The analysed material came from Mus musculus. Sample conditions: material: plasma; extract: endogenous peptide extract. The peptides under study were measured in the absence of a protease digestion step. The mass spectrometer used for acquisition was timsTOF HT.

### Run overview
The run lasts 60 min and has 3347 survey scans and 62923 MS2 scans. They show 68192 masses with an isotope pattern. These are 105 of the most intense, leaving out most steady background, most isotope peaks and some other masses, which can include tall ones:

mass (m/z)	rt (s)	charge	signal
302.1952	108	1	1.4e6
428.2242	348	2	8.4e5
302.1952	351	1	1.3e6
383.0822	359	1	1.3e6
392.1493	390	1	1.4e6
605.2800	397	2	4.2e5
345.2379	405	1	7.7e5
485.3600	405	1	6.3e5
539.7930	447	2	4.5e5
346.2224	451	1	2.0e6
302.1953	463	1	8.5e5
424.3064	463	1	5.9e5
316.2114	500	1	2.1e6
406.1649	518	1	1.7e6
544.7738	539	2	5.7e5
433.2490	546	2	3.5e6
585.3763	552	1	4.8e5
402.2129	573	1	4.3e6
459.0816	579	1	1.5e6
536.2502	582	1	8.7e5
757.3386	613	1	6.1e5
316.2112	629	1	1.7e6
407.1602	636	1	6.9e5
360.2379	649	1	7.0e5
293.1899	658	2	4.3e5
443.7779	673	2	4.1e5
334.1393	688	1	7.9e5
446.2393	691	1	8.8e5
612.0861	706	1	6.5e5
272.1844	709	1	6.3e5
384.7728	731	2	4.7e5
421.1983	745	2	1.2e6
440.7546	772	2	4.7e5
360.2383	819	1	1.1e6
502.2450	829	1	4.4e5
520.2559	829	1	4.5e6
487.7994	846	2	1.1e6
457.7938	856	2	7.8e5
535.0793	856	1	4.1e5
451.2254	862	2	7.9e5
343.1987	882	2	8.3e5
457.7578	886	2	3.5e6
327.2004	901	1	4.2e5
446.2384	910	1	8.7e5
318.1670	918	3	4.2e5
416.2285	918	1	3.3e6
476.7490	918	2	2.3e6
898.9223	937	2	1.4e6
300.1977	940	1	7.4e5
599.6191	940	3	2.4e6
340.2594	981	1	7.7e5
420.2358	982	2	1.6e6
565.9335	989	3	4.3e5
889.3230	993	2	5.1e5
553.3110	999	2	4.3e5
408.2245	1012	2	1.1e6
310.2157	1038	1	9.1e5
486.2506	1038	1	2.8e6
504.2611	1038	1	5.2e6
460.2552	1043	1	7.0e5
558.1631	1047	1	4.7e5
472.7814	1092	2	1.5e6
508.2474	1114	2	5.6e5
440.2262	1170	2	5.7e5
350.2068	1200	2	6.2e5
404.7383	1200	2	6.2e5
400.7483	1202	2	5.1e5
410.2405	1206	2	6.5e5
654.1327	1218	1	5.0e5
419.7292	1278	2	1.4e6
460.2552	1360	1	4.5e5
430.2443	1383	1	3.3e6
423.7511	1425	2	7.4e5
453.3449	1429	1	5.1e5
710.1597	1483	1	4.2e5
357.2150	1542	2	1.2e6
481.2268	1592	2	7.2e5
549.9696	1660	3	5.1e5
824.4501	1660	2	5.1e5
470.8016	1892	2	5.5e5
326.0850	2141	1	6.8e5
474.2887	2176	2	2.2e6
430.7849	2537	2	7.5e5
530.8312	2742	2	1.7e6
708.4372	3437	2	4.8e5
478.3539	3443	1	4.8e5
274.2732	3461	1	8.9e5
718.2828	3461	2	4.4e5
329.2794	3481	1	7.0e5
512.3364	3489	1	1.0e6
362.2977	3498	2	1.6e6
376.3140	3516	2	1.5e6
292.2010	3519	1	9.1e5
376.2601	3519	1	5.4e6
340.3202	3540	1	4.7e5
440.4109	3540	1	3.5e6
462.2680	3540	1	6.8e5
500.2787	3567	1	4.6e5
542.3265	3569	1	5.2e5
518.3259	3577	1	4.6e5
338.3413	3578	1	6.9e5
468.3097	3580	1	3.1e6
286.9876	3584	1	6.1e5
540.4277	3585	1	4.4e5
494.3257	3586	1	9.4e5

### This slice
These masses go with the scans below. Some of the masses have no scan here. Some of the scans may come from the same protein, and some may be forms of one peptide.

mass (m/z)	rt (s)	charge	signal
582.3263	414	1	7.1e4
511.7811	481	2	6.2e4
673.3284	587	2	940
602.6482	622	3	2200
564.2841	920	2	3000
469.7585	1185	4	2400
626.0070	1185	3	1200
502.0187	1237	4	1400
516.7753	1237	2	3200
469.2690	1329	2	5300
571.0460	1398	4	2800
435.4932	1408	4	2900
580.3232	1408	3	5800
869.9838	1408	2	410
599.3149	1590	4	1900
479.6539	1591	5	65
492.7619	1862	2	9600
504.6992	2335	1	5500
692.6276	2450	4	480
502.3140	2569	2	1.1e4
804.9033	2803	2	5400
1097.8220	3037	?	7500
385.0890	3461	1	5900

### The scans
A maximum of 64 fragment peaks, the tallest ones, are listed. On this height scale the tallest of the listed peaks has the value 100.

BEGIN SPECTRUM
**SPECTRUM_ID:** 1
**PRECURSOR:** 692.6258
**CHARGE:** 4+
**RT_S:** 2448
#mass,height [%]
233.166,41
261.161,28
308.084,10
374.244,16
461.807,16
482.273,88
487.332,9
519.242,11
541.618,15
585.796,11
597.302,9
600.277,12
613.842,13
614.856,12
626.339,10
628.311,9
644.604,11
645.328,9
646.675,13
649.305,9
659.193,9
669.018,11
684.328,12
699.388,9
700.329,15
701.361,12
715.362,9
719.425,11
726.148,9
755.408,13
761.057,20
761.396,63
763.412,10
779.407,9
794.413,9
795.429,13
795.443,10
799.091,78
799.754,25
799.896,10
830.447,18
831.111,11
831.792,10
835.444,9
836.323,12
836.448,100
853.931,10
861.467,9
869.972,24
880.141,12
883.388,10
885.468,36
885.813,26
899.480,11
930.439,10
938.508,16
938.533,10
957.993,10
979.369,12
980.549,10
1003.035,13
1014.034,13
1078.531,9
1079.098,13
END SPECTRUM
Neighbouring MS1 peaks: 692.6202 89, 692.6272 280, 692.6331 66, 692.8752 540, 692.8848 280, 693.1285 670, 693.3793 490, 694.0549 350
Fragment assignments: y4 at 482.273 | y5 +D at 597.302 | y7 +VV at 795.429 | y9 +GK at 980.549 | y11 2+ +FV at 613.842 | y16 2+ at 869.972 | y17 2+ +H at 938.508 | y18 2+ +E at 1003.035 | y18 3+ at 669.018 | y20 3+ +FE at 761.057 | y22 3+ +II at 836.448 | y23 3+ +F at 885.468 | b2 +LF at 261.161 | b3 +I at 374.244 | b4 +I at 487.332 | y16-NH3 2+ at 861.467 | a2 at 233.166 | int(IFEE) at 519.242
Assignment: LFIIFEEHSQSPLFVGKVVDPTHK, probability 0.99
From: Alpha-1-antitrypsin 1-5 (Serpina1e, Q00898)

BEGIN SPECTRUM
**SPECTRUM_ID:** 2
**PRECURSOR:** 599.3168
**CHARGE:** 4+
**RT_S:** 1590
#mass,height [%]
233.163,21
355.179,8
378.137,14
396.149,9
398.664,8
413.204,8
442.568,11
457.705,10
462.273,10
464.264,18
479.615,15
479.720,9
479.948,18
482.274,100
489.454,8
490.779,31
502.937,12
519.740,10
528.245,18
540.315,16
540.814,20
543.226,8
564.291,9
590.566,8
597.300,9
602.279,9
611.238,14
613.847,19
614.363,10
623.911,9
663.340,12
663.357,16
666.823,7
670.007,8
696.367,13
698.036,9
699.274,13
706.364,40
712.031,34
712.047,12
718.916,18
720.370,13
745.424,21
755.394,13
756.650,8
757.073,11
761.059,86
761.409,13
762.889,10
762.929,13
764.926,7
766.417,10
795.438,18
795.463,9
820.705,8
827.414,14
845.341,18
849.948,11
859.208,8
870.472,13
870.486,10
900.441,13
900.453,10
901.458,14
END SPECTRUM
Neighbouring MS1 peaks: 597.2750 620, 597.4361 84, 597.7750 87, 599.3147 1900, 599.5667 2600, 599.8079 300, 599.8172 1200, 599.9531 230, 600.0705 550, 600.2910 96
Compared with scan 1, this peptide measures about 373.24 Da lighter. The peaks in common include that scan's y4, y5, y7, y11 2+ and y20 3+. Shifted by that mass, divided by the ion's charge: scan 1's y22 3+ to 712.031 (y19 3+ here).
Fragment assignments: y4 at 482.274 | y5 +D at 597.300 | y6 +V at 696.367 | y7 +V at 795.438 | y8 2+ +K at 462.273 | y9 2+ +G at 490.779 | y10 2+ +V at 540.315 | y11 2+ +F at 613.847 | y13 2+ +PL at 718.916 | y13 3+ at 479.615 | y19 3+ at 712.031 | y20 3+ +F at 761.059 | b8 2+ at 479.720 | b9 2+ +P at 528.245 | b15 2+ at 849.948 | y4-H2O at 464.264 | a2 at 233.163 | int(VDPT) at 413.204 | y13 3+ iso1 at 479.948 | y10 2+ iso1 at 540.814
Assignment: IFEEHSQSPLFVGKVVDPTHK, probability 0.99
From: Alpha-1-antitrypsin 1-5 (Serpina1e, Q00898)

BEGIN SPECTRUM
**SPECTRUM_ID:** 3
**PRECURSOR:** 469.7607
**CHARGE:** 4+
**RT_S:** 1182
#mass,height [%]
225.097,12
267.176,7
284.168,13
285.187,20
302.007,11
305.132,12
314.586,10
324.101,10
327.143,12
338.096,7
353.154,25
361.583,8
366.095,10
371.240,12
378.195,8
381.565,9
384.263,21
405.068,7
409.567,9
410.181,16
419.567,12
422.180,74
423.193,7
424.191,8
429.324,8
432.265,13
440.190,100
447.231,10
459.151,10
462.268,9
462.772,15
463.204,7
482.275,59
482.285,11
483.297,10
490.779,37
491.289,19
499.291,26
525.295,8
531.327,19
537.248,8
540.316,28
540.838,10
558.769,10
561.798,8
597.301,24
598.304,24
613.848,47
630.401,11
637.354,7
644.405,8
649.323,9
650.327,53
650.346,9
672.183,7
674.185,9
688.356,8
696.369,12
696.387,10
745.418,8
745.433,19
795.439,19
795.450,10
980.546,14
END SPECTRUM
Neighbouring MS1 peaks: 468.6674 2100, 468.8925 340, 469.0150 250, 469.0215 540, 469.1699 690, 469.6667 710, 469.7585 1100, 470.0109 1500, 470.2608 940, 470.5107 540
Against scan 2, the neutral mass is about 518.22 Da lighter. The peaks in common include that scan's y4, y5, y6, y7, y8 2+, y9 2+, y10 2+ and y11 2+.
Fragment assignments: y2 +HK at 284.168 | y4 +PT at 482.275 | y5 +D at 597.301 | y6 +V at 696.369 | y7 +V at 795.439 | y8 2+ +K at 462.268 | y9 +G at 980.546 | y9 2+ at 490.779 | y10 2+ +V at 540.316 | y11 2+ +F at 613.848 | y11 3+ at 409.567 | b2 +HS at 225.097 | b3 +Q at 353.154 | b4 +S at 440.190 | b5 +P at 537.248 | b6 +L at 650.327 | b4-H2O at 422.180 | int(VGKV) at 384.263
Assignment: HSQSPLFVGKVVDPTHK, probability 0.99
From: Alpha-1-antitrypsin 1-5 (Serpina1e, Q00898)

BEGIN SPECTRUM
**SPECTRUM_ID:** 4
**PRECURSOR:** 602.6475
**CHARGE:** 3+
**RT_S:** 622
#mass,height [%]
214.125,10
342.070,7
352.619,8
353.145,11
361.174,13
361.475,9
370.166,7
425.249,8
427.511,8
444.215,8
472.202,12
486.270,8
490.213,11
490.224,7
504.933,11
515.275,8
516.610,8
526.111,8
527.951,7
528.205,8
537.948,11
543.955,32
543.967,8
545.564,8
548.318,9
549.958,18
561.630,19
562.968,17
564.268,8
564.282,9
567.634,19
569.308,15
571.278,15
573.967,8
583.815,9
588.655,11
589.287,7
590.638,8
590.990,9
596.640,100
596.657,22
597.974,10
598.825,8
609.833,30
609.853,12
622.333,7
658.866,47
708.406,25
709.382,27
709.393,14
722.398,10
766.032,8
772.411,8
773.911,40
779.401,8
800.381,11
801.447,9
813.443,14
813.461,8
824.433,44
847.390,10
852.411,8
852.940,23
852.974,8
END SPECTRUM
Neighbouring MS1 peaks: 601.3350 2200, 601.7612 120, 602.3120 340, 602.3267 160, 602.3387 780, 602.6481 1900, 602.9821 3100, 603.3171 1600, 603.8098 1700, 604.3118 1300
Fragment assignments: y8 at 813.443 | y12 2+ at 658.866 | y13 2+ +T at 709.393 | y14 2+ +E at 773.911 | y15 2+ +T at 824.433 | y15 3+ at 549.958 | y16 2+ +G at 852.940 | b5 at 490.213 | b6 +V at 589.287 | b11 2+ at 609.833 | b5-H2O at 472.202 | b6-H2O at 571.278 | b8-H2O at 847.390 | precursor-H2O 3+ at 596.640
Assignment: TGTETVFEKPKEGPAKS, probability 0.99
From: Musculoskeletal embryonic nuclear protein 1 (Mustn1, Q99JI1)

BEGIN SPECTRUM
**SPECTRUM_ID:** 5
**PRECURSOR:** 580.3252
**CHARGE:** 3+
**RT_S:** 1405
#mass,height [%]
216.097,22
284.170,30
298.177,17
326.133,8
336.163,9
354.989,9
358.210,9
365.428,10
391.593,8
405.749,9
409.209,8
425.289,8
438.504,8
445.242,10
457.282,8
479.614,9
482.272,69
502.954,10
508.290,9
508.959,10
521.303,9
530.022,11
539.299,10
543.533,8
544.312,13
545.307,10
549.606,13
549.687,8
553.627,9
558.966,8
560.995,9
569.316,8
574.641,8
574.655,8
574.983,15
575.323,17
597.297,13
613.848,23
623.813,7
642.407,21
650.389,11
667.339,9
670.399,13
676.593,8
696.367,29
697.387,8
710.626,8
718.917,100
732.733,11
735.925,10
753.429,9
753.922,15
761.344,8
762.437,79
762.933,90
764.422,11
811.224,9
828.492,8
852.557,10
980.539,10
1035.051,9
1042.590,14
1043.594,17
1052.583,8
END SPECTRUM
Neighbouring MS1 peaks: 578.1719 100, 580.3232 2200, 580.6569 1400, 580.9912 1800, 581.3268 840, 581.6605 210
Compared with scan 3, this peptide measures about 137.06 Da lighter. The peaks in common include scan 3's y2, y4, y5, y6, y9 and y11 2+. Moved by the same mass: scan 3's b3 to 216.097 (b2 here).
Fragment assignments: y2 +HK at 284.170 | y4 +PT at 482.272 | y5 +D at 597.297 | y6 +V at 696.367 | y9 +GKV at 980.539 | y11 2+ +FV at 613.848 | y12 2+ +L at 670.399 | y13 2+ +P at 718.917 | y13 3+ at 479.614 | y14 2+ +S at 762.437 | b2 +SQ at 216.097 | b10 at 1043.594 | y14-H2O 2+ at 753.429 | y14-NH3 2+ at 753.922 | precursor-NH3 3+ at 574.641 | int(SPL) at 298.177 | int(PLF) at 358.210 | int(SPLF) at 445.242 | int(PLFV) at 457.282 | y14 2+ iso1 at 762.933
Assignment: SQSPLFVGKVVDPTHK, probability 0.99
From: Alpha-1-antitrypsin 1-5 (Serpina1e, Q00898)

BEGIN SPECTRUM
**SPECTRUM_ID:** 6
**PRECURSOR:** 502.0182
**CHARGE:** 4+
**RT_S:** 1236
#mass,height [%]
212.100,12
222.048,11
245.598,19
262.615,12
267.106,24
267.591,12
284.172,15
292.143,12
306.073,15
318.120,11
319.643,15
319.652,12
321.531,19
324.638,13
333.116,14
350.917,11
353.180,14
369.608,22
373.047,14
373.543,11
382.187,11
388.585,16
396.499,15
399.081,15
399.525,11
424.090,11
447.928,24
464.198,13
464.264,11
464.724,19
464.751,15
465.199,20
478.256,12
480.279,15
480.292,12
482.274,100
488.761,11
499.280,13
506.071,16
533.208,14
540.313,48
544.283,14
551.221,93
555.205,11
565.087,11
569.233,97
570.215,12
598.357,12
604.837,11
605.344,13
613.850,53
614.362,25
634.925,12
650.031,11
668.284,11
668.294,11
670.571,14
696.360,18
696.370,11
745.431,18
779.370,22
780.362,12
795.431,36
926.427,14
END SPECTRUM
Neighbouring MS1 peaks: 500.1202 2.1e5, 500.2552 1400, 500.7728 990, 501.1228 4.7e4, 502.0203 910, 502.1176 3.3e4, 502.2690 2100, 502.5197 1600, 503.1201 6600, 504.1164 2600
Relative to scan 3, the neutral mass is about 129.03 Da heavier. The peaks in common include that scan's y2, y4, y6, y7, y10 2+ and y11 2+. Shifted by that mass: scan 3's b4 to 569.233 (b5 here), b6 to 779.370 (b7 here).
Fragment assignments: y2 +HK at 284.172 | y4 +PT at 482.274 | y6 +VD at 696.370 | y7 +V at 795.431 | y10 2+ +VGK at 540.313 | y11 2+ +F at 613.850 | b2 +EH at 267.106 | b5 +SQS at 569.233 | b7 +PL at 779.370 | b8 +F at 926.427 | y4-H2O at 464.264 | y11-H2O 2+ at 604.837 | y11-NH3 2+ at 605.344 | b4-H2O at 464.198 | b5-H2O at 551.221 | b6-H2O 2+ at 324.638
Assignment: EHSQSPLFVGKVVDPTHK, probability 0.90
From: Alpha-1-antitrypsin 1-5 (Serpina1e, Q00898)

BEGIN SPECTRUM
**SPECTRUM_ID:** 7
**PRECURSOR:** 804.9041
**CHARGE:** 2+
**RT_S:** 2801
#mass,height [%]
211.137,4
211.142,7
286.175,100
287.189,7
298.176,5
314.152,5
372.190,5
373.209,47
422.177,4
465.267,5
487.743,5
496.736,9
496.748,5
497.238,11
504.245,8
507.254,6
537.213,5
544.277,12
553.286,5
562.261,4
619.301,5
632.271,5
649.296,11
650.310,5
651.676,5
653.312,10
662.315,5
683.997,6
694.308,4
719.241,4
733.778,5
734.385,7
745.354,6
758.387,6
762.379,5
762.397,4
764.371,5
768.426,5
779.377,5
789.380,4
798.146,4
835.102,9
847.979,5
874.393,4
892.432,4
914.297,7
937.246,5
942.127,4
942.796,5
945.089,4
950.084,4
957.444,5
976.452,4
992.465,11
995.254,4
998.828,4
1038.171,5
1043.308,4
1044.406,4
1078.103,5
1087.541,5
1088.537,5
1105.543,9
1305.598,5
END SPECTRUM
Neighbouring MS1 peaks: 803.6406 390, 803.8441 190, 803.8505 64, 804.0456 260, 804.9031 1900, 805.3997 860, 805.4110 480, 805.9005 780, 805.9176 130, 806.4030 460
Fragment assignments: y3 +PLG at 286.175 | y4 +S at 373.209 | y5 +M at 504.245 | b4 at 372.190 | b6 +YN at 649.296 | b7 +L at 762.379 | b9 +ET at 992.465 | b10 +L at 1105.543 | b6-NH3 at 632.271 | b7-NH3 at 745.354 | b8-NH3 at 874.393 | b10-H2O at 1087.541 | b10-NH3 at 1088.537 | b12-H2O at 1305.598 | a7 at 734.385 | int(PL) at 211.142 | int(SPL) at 298.176
Assignment: ISGNYNLETLMSPLG, probability 0.99
From: Alpha-1-antitrypsin 1-5 (Serpina1e, Q00898)

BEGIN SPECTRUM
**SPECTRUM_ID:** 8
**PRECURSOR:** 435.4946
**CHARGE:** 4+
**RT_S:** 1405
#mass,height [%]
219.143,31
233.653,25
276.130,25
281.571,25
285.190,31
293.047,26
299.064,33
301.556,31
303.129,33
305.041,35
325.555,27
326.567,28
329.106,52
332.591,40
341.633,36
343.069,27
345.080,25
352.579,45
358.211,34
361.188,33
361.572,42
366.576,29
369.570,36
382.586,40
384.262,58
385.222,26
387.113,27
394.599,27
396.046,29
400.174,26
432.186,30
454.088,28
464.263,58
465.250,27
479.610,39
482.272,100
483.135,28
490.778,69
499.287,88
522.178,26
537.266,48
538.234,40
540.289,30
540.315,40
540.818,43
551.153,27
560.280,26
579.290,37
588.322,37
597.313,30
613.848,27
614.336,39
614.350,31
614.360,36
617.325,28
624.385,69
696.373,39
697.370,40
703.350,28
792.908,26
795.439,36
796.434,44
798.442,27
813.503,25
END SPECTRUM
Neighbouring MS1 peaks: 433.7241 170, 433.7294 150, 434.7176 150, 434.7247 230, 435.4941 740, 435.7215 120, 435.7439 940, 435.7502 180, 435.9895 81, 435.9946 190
The same neutral mass as scan 5, in a different charge state and at about the same time. The peaks in common include scan 5's y4, y6, y11 2+ and y13 3+.
Fragment assignments: y3 +THK at 385.222 | y4 +P at 482.272 | y6 +VD at 696.373 | y7 +V at 795.439 | y9 2+ +GK at 490.778 | y10 2+ +V at 540.315 | y11 2+ +F at 613.848 | y13 3+ +PL at 479.610 | b3 +SQS at 303.129 | y4-H2O at 464.263 | y4-NH3 at 465.250 | y5-H2O at 579.290 | int(VGK) at 285.190 | int(PLF) at 358.211 | int(VGKV) at 384.262 | y10 2+ iso1 at 540.818 | y11 2+ iso1 at 614.350
Assignment: SQSPLFVGKVVDPTHK, probability 0.99
From: Alpha-1-antitrypsin 1-5 (Serpina1e, Q00898)

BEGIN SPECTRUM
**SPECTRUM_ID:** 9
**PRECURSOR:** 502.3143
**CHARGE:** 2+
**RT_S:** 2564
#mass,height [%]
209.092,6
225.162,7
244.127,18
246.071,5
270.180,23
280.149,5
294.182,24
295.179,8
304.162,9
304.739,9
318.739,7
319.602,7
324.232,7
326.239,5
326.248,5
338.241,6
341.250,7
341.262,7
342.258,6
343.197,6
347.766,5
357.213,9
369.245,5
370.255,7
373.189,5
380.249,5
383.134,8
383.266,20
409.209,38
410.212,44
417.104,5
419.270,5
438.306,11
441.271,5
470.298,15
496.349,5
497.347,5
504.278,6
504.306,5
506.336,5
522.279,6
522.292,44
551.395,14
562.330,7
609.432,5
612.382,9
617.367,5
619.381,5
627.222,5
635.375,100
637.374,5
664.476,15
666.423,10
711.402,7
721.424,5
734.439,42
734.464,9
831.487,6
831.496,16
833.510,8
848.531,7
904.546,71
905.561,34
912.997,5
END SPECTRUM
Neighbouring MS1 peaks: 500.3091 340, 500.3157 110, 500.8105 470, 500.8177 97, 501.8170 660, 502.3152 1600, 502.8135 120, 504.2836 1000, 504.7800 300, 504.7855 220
Fragment assignments: y2 +KF at 294.182 | y3 +D at 409.209 | y4 +L at 522.292 | y5 +L at 635.375 | y6 +V at 734.439 | y8 +GL at 904.546 | b3 +VGL at 270.180 | b4 +V at 369.245 | y4-H2O at 504.278 | y5-H2O at 617.367 | int(DK) at 244.127 | int(LDK) at 357.213 | int(GLVL) at 383.266 | int(VLLD) at 441.271 | int(LLDK) at 470.298
Assignment: VGLVLLDKF, probability 0.99
From: Solute carrier family 2, facilitated glucose transporter member 2 (Slc2a2, P14246)

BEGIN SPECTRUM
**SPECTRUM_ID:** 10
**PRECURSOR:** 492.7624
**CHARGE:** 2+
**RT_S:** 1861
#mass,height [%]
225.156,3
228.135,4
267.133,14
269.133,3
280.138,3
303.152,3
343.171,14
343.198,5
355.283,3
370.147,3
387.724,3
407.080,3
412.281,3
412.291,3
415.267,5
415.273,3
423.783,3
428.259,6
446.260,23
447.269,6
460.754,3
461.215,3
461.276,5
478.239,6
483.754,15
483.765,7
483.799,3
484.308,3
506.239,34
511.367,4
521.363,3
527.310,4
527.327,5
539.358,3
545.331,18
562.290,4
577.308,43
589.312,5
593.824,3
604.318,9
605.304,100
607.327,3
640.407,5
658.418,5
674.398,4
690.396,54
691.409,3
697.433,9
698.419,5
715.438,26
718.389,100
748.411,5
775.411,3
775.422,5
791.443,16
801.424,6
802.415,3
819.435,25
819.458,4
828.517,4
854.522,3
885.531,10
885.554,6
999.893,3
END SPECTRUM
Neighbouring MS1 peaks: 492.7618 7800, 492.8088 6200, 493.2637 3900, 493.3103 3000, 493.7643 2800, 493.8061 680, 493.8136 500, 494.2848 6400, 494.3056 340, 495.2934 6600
Fragment assignments: y2 +TF at 267.133 | b3 +RGE at 343.171 | b4 +Y at 506.239 | b5 +V at 605.304 | b5 2+ at 303.152 | b6 +L at 718.389 | b7 +T at 819.435 | y4-H2O at 461.276 | b7-H2O at 801.424 | b7-NH3 at 802.415 | a4 at 478.239 | a5 at 577.308 | a6 at 690.396 | a7 at 791.443 | precursor-H2O 2+ at 483.754
Assignment: RGEYVLTF, probability 0.98
From: SH2B adapter protein 1 (Sh2b1, Q91ZM2) (or a close relative)
Likely also present: VGLGLVKEGL (2+, m/z 492.81): y4 at 446.260 | b6 at 539.358 | y5 at 545.331 | y7 at 715.438 | y8 at 828.517

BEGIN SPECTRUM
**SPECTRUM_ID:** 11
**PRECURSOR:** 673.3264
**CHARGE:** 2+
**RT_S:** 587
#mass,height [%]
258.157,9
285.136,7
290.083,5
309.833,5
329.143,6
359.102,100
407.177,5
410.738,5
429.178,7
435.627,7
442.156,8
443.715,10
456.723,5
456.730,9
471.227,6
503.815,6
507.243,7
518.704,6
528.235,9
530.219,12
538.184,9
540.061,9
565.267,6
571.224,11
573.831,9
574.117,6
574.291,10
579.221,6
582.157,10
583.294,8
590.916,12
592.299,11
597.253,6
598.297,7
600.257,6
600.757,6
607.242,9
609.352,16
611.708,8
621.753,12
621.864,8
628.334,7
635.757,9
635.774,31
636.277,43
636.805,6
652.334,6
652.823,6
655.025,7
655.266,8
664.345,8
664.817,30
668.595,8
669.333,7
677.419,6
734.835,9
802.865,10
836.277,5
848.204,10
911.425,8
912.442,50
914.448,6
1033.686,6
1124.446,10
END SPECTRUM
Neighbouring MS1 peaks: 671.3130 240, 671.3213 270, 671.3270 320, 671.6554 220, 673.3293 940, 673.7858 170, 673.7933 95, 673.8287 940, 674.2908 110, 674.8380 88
Fragment assignments: none made
Assignment: no confident match

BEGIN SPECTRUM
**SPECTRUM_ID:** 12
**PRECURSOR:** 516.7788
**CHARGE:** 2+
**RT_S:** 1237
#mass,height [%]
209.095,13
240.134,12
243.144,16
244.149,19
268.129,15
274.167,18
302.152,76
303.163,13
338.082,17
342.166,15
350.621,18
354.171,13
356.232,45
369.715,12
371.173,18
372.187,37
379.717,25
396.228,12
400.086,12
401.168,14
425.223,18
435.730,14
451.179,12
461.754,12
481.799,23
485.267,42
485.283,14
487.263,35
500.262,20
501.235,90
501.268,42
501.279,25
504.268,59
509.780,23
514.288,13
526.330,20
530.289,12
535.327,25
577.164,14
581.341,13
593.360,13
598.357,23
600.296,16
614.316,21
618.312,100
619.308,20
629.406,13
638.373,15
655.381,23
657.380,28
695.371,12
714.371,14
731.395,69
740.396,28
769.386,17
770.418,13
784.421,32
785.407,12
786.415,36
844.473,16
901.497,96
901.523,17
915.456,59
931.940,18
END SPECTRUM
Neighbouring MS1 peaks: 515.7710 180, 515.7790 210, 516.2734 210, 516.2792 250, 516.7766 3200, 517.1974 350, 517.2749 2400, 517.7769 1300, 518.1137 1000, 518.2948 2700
Fragment assignments: y4 at 504.268 | y5 +N at 618.312 | y6 +I at 731.395 | y7 +L at 844.473 | y8 +G at 901.497 | b3 +MGL at 302.152 | b6 +INK at 657.380 | b7 +E at 786.415 | b8 +E at 915.456 | y5-H2O at 600.296 | y6-NH3 at 714.371 | b7-NH3 at 769.386 | int(NKE) at 372.187 | int(INKE) at 485.267
Assignment: MGLINKEEV, probability 0.90
From: Uricase (Uox, P25688)

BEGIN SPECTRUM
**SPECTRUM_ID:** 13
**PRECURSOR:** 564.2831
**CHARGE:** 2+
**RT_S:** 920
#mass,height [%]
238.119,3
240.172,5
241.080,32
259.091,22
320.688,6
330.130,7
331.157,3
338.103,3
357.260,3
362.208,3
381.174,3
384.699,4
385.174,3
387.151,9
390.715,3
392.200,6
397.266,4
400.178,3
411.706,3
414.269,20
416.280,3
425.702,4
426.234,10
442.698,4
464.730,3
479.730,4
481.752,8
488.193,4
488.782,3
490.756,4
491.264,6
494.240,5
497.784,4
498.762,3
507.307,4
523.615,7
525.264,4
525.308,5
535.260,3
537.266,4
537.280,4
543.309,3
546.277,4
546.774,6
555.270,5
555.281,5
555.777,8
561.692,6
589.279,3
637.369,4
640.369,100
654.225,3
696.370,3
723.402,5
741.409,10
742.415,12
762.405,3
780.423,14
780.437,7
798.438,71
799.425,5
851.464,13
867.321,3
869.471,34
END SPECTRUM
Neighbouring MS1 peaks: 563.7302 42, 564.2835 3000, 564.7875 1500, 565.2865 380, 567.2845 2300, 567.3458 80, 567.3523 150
Fragment assignments: y4 at 414.269 | y5 +E at 543.309 | y6 +P at 640.369 | y6 2+ at 320.688 | y7 +T at 741.409 | y8 +G at 798.438 | y9 +A at 869.471 | b2 +[+42.0106]-SE at 259.091 | b3 +A at 330.130 | b4 +G at 387.151 | b5 +T at 488.193 | y5-H2O at 525.308 | y7-H2O at 723.402 | y7-H2O 2+ at 362.208 | y8-H2O at 780.423 | y8-H2O 2+ at 390.715 | y9-H2O at 851.464 | y9-H2O 2+ at 426.234 | y10-H2O 2+ at 490.756 | b2-H2O at 241.080 | precursor-H2O 2+ at 555.281 | precursor-NH3 2+ at 555.777 | int(PEGP) at 381.174 | int(GTPE) at 385.174
Assignment: [+42.0106]-SEAGTPEGPIK, probability 0.99
From: Musculoskeletal embryonic nuclear protein 1 (Mustn1, Q99JI1)

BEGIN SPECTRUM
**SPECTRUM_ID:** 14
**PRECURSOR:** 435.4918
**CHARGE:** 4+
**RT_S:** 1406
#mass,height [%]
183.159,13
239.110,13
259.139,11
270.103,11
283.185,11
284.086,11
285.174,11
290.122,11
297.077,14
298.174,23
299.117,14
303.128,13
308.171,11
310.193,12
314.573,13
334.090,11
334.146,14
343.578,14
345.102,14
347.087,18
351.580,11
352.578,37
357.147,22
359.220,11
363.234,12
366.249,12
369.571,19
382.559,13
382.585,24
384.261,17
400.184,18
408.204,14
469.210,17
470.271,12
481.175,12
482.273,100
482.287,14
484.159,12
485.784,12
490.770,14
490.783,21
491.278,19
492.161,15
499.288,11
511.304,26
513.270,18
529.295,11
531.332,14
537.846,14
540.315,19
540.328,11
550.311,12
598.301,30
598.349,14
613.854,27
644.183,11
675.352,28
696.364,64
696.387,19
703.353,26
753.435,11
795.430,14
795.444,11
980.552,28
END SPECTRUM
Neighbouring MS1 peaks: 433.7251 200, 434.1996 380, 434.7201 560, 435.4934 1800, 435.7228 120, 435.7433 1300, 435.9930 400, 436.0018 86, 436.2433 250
Same precursor as scan 8 and at about the same time. Recurring here: scan 8's b3, y4, y6, y7, y9 2+, y10 2+ and y11 2+.
Fragment assignments: y4 at 482.273 | y6 +VD at 696.364 | y7 +V at 795.430 | y9 +GK at 980.552 | y9 2+ at 490.783 | y10 2+ +V at 540.315 | y11 2+ +F at 613.854 | b3 +SQS at 303.128 | b4 +P at 400.184 | b5 +L at 513.270 | y14-H2O 2+ at 753.435 | int(VGKV) at 384.261
Assignment: SQSPLFVGKVVDPTHK, probability 0.99
From: Alpha-1-antitrypsin 1-5 (Serpina1e, Q00898)

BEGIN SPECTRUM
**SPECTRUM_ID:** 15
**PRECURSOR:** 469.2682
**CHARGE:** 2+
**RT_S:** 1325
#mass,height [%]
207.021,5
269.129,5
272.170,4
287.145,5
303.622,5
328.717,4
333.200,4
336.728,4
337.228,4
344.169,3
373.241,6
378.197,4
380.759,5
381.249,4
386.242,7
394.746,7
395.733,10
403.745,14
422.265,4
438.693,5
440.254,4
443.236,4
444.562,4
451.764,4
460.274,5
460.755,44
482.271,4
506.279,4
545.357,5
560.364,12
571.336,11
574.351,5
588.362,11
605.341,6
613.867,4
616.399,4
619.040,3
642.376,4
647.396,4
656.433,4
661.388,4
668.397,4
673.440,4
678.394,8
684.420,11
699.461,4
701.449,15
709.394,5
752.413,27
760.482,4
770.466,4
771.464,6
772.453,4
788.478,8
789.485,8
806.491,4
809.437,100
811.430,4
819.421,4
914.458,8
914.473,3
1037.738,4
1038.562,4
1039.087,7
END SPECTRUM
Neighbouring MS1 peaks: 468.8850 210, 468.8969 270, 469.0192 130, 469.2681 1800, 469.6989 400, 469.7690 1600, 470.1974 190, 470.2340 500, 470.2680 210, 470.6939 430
Fragment assignments: y5 at 605.341 | y6 +F at 752.413 | y7 +G at 809.437 | b5 at 588.362 | b6 +L at 701.449 | b7 +S at 788.478 | b7 2+ at 394.746 | b5-NH3 at 571.336 | b6-NH3 at 684.420 | b7-H2O at 770.466 | b7-NH3 at 771.464 | a5 at 560.364 | a7 at 760.482 | precursor-NH3 2+ at 460.755 | b7 iso1 at 789.485
Assignment: KGFRVLSM, probability 0.98
From: GTP cyclohydrolase 1 feedback regulatory protein (Gchfr, P99025)

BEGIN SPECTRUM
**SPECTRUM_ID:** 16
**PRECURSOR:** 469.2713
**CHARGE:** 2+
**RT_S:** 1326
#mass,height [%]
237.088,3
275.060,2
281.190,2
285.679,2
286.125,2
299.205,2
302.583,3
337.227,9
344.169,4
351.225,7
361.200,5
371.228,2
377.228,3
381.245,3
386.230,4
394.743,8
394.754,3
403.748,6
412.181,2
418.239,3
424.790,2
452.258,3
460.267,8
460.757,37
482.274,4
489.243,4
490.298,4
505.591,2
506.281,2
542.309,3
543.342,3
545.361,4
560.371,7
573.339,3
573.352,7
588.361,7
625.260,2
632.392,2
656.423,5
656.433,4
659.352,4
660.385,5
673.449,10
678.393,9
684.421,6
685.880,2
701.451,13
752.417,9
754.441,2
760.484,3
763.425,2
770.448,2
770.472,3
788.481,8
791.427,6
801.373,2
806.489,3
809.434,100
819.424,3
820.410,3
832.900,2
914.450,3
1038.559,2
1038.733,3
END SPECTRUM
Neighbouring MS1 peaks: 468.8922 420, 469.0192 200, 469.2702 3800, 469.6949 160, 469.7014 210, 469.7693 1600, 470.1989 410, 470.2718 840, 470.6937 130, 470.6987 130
The same precursor as scan 15 and at about the same time. The peaks in common include scan 15's b5, b6, b7, b7 2+, y6 and y7.
Fragment assignments: y2 +SM at 237.088 | y6 at 752.417 | y7 +G at 809.434 | b5 at 588.361 | b6 +L at 701.451 | b6 2+ at 351.225 | b7 +S at 788.481 | b7 2+ at 394.743 | y7-H2O at 791.427 | b5-H2O 2+ at 285.679 | b6-NH3 at 684.421 | b7-H2O at 770.472 | b7-NH3 2+ at 386.230 | a5 at 560.371 | a6 at 673.449 | a7 at 760.484 | precursor-H2O 2+ at 460.267 | precursor-NH3 2+ at 460.757 | int(GFR) at 361.200
Assignment: KGFRVLSM, probability 0.90
From: GTP cyclohydrolase 1 feedback regulatory protein (Gchfr, P99025)

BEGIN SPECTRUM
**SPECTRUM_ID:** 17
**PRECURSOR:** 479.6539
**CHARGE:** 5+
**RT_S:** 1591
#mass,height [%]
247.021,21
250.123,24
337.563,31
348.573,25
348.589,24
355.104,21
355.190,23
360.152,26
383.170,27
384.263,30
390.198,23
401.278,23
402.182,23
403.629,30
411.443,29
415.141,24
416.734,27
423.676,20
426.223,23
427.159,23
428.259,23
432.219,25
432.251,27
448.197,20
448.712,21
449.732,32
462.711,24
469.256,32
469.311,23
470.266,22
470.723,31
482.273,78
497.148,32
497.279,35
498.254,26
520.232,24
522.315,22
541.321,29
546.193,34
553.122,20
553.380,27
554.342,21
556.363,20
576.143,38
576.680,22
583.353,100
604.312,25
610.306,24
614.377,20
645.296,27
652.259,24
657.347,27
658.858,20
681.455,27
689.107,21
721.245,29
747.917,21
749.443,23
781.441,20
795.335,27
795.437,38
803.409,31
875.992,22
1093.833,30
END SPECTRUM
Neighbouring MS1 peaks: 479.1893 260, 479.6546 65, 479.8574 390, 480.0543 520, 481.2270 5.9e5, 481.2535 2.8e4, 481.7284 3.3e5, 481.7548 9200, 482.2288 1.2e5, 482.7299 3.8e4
Fragment assignments: y4 at 482.273 | y7 +VVD at 795.437 | b3 +IFE at 390.198
Assignment: IFEEHSQSPLFVGKVVDPTHK, probability 0.60
From: Alpha-1-antitrypsin 1-5 (Serpina1e, Q00898), if the peptide is right

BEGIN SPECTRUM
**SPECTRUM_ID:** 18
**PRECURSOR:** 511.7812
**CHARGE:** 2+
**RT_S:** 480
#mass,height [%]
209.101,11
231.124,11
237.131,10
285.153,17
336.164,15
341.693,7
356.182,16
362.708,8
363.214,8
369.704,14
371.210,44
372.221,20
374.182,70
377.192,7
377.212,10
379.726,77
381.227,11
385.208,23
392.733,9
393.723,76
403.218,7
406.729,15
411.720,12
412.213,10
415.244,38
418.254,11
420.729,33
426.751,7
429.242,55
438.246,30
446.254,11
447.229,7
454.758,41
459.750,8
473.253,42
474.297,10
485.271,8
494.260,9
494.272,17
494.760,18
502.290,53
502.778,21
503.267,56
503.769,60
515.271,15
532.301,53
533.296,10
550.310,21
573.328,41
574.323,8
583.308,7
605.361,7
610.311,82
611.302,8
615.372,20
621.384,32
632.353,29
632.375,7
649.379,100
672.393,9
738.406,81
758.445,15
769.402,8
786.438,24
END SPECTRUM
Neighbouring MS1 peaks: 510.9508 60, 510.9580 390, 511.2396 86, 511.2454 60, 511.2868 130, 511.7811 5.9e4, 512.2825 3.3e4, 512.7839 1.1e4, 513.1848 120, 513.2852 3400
Fragment assignments: y3 +HAF at 374.182 | y4 +V at 473.253 | y4 2+ at 237.131 | y5 +H at 610.311 | y6 +K at 738.406 | y6 2+ at 369.704 | y8 2+ +GI at 454.758 | b3 +NGI at 285.153 | b5 +KH at 550.310 | b6 +V at 649.379 | b7 +H at 786.438 | b7 2+ at 393.723 | b8 2+ +A at 429.242 | b5-H2O at 532.301 | b6-NH3 at 632.353 | b7-NH3 2+ at 385.208 | b8-NH3 2+ at 420.729 | a6 at 621.384 | a7 at 758.445 | precursor-H2O 2+ at 502.778 | precursor-NH3 2+ at 503.267 | int(KHVH) at 502.290 | precursor-NH3 2+ iso1 at 503.769
Assignment: NGIKHVHAF, probability 0.99
From: Uricase (Uox, P25688)

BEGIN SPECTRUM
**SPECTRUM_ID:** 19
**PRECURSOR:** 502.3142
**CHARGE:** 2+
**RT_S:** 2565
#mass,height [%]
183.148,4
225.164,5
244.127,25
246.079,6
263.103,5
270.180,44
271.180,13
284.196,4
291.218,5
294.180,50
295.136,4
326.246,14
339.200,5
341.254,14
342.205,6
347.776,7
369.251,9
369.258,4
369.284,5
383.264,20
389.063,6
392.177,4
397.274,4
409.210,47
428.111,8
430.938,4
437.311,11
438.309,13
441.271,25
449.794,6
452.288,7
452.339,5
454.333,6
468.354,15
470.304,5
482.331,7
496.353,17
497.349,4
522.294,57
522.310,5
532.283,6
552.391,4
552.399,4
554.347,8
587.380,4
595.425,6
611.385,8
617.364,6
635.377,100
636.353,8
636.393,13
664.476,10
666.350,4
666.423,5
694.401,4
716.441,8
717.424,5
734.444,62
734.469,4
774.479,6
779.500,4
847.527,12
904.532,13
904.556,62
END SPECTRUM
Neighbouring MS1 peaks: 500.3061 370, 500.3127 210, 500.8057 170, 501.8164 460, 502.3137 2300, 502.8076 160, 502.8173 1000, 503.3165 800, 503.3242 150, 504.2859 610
The same precursor as scan 9 and at about the same time. Recurring here: that scan's b3, b4, y2, y3, y4, y5, y6 and y8.
Fragment assignments: y2 +KF at 294.180 | y3 +D at 409.210 | y4 +L at 522.294 | y5 +L at 635.377 | y6 +V at 734.444 | y7 +L at 847.527 | y8 +G at 904.556 | b3 +VGL at 270.180 | b4 +V at 369.251 | b5 +L at 482.331 | b6 +L at 595.425 | y3-NH3 at 392.177 | y5-H2O at 617.364 | y6-H2O at 716.441 | y6-NH3 at 717.424 | a4 at 341.254 | int(LVL) at 326.246 | int(LLD) at 342.205 | int(GLVL) at 383.264 | int(VLLD) at 441.271
Assignment: VGLVLLDKF, probability 0.99
From: Solute carrier family 2, facilitated glucose transporter member 2 (Slc2a2, P14246)

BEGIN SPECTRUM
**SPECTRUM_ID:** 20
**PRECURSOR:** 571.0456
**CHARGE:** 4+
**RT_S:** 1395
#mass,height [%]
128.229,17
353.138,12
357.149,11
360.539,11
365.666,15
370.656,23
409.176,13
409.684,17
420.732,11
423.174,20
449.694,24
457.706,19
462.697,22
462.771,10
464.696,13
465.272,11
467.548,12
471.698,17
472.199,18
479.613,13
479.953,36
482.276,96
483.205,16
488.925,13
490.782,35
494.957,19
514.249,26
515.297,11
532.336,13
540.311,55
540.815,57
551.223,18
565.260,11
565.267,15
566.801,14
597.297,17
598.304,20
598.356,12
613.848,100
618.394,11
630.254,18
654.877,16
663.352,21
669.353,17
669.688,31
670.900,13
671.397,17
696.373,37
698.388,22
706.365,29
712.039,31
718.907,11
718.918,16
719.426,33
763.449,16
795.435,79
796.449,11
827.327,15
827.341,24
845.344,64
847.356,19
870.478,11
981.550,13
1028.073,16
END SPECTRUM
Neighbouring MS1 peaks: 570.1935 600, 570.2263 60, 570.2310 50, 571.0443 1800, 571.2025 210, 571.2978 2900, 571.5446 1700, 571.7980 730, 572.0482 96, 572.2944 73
Compared with scan 2, this peptide measures about 113.08 Da lighter. Recurring here: scan 2's y6, y7, y9 2+, y10 2+, y11 2+, y13 2+, y13 3+ and y19 3+. Shifted by that mass, divided by the ion's charge: that scan's b8 2+ to 423.174 (b7 2+ here), b9 2+ to 471.698 (b8 2+ here).
Fragment assignments: y4 at 482.276 | y5 +D at 597.297 | y6 +V at 696.373 | y7 +V at 795.435 | y9 2+ +GK at 490.782 | y10 2+ +V at 540.311 | y10 3+ at 360.539 | y11 2+ +F at 613.848 | y13 2+ +PL at 718.918 | y13 3+ at 479.613 | y19 3+ at 712.039 | b5 at 630.254 | b7 +QS at 845.344 | b7 2+ at 423.174 | b8 2+ +P at 471.698 | b6-H2O 2+ at 370.656 | b7-H2O at 827.327 | b8-H2O 2+ at 462.697 | b8 2+ iso1 at 472.199 | y10 2+ iso1 at 540.815
Assignment: FEEHSQSPLFVGKVVDPTHK, probability 0.99
From: Alpha-1-antitrypsin 1-5 (Serpina1e, Q00898)

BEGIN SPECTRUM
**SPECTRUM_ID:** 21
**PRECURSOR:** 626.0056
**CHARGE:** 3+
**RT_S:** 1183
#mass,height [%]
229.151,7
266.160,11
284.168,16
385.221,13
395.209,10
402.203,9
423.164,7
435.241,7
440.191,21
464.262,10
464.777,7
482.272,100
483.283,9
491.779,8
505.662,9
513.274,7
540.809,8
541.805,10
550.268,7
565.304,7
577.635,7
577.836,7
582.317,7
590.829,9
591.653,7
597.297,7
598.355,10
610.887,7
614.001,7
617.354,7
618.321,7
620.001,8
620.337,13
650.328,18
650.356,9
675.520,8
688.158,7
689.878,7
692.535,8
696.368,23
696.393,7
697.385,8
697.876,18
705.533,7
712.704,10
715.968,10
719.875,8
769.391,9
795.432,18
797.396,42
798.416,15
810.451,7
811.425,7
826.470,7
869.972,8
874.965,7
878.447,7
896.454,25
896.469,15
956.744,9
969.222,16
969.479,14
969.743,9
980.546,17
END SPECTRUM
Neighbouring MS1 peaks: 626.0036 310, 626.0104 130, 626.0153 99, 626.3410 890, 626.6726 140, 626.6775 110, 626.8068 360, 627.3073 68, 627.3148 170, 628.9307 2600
The same neutral mass as scan 3, at another charge and at about the same time. Recurring here: scan 3's b4, b6, y2, y4, y5, y6, y7 and y9.
Fragment assignments: y2 +HK at 284.168 | y3 +T at 385.221 | y4 +P at 482.272 | y5 +D at 597.297 | y6 +V at 696.368 | y7 +V at 795.432 | y9 +GK at 980.546 | y15 2+ at 826.470 | y16 2+ +S at 869.972 | b4 at 440.191 | b6 +PL at 650.328 | b7 +F at 797.396 | b8 +V at 896.469 | b11 2+ +GKV at 590.829 | b13 2+ +VD at 697.876 | y2-H2O at 266.160 | y4-H2O at 464.262 | b4-NH3 at 423.164 | b8-H2O at 878.447 | b11-NH3 2+ at 582.317 | precursor-H2O 3+ at 620.001 | precursor-NH3 3+ at 620.337
Assignment: HSQSPLFVGKVVDPTHK, probability 0.99
From: Alpha-1-antitrypsin 1-5 (Serpina1e, Q00898)

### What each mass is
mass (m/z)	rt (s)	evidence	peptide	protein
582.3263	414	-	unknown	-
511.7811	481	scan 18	NGIKHVHAF	Uox
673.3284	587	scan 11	unknown	-
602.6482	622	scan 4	TGTETVFEKPKEGPAKS	Mustn1
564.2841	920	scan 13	[+42.0106]-SEAGTPEGPIK	Mustn1
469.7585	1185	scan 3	HSQSPLFVGKVVDPTHK	Serpina1e
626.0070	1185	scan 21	HSQSPLFVGKVVDPTHK	Serpina1e
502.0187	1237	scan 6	EHSQSPLFVGKVVDPTHK	Serpina1e
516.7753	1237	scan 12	MGLINKEEV	Uox
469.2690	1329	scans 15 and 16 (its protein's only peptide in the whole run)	KGFRVLSM	Gchfr (rests on one peptide)
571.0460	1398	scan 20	FEEHSQSPLFVGKVVDPTHK	Serpina1e
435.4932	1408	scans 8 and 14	SQSPLFVGKVVDPTHK	Serpina1e
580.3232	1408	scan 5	SQSPLFVGKVVDPTHK	Serpina1e
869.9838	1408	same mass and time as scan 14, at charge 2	SQSPLFVGKVVDPTHK	Serpina1e
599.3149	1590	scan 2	IFEEHSQSPLFVGKVVDPTHK	Serpina1e
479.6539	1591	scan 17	IFEEHSQSPLFVGKVVDPTHK (uncertain)	Serpina1e, if the peptide is right
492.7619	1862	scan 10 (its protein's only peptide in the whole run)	RGEYVLTF	Sh2b1 (or a close relative) (rests on one peptide)
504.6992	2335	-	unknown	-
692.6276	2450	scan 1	LFIIFEEHSQSPLFVGKVVDPTHK	Serpina1e
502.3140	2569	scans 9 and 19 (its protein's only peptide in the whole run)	VGLVLLDKF	Slc2a2 (rests on one peptide)
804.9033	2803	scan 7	ISGNYNLETLMSPLG	Serpina1e
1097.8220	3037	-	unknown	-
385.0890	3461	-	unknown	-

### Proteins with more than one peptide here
- Scans 1, 2, 3, 5, 6, 7, 8, 14, 20 and 21: 7 peptides of Alpha-1-antitrypsin 1-5 (Serpina1e, Q00898). These scans cover residues 311-325 and 390-413 of its 413 residues. Scan 17 may belong here too.
- Scans 4 and 13: 2 peptides of Musculoskeletal embryonic nuclear protein 1 (Mustn1, Q99JI1). These scans cover residues 2-12 and 63-79 of its 82 residues.
- Scans 12 and 18: 2 peptides of Uricase (Uox, P25688). These scans cover residues 123-131 and 272-280 of its 303 residues.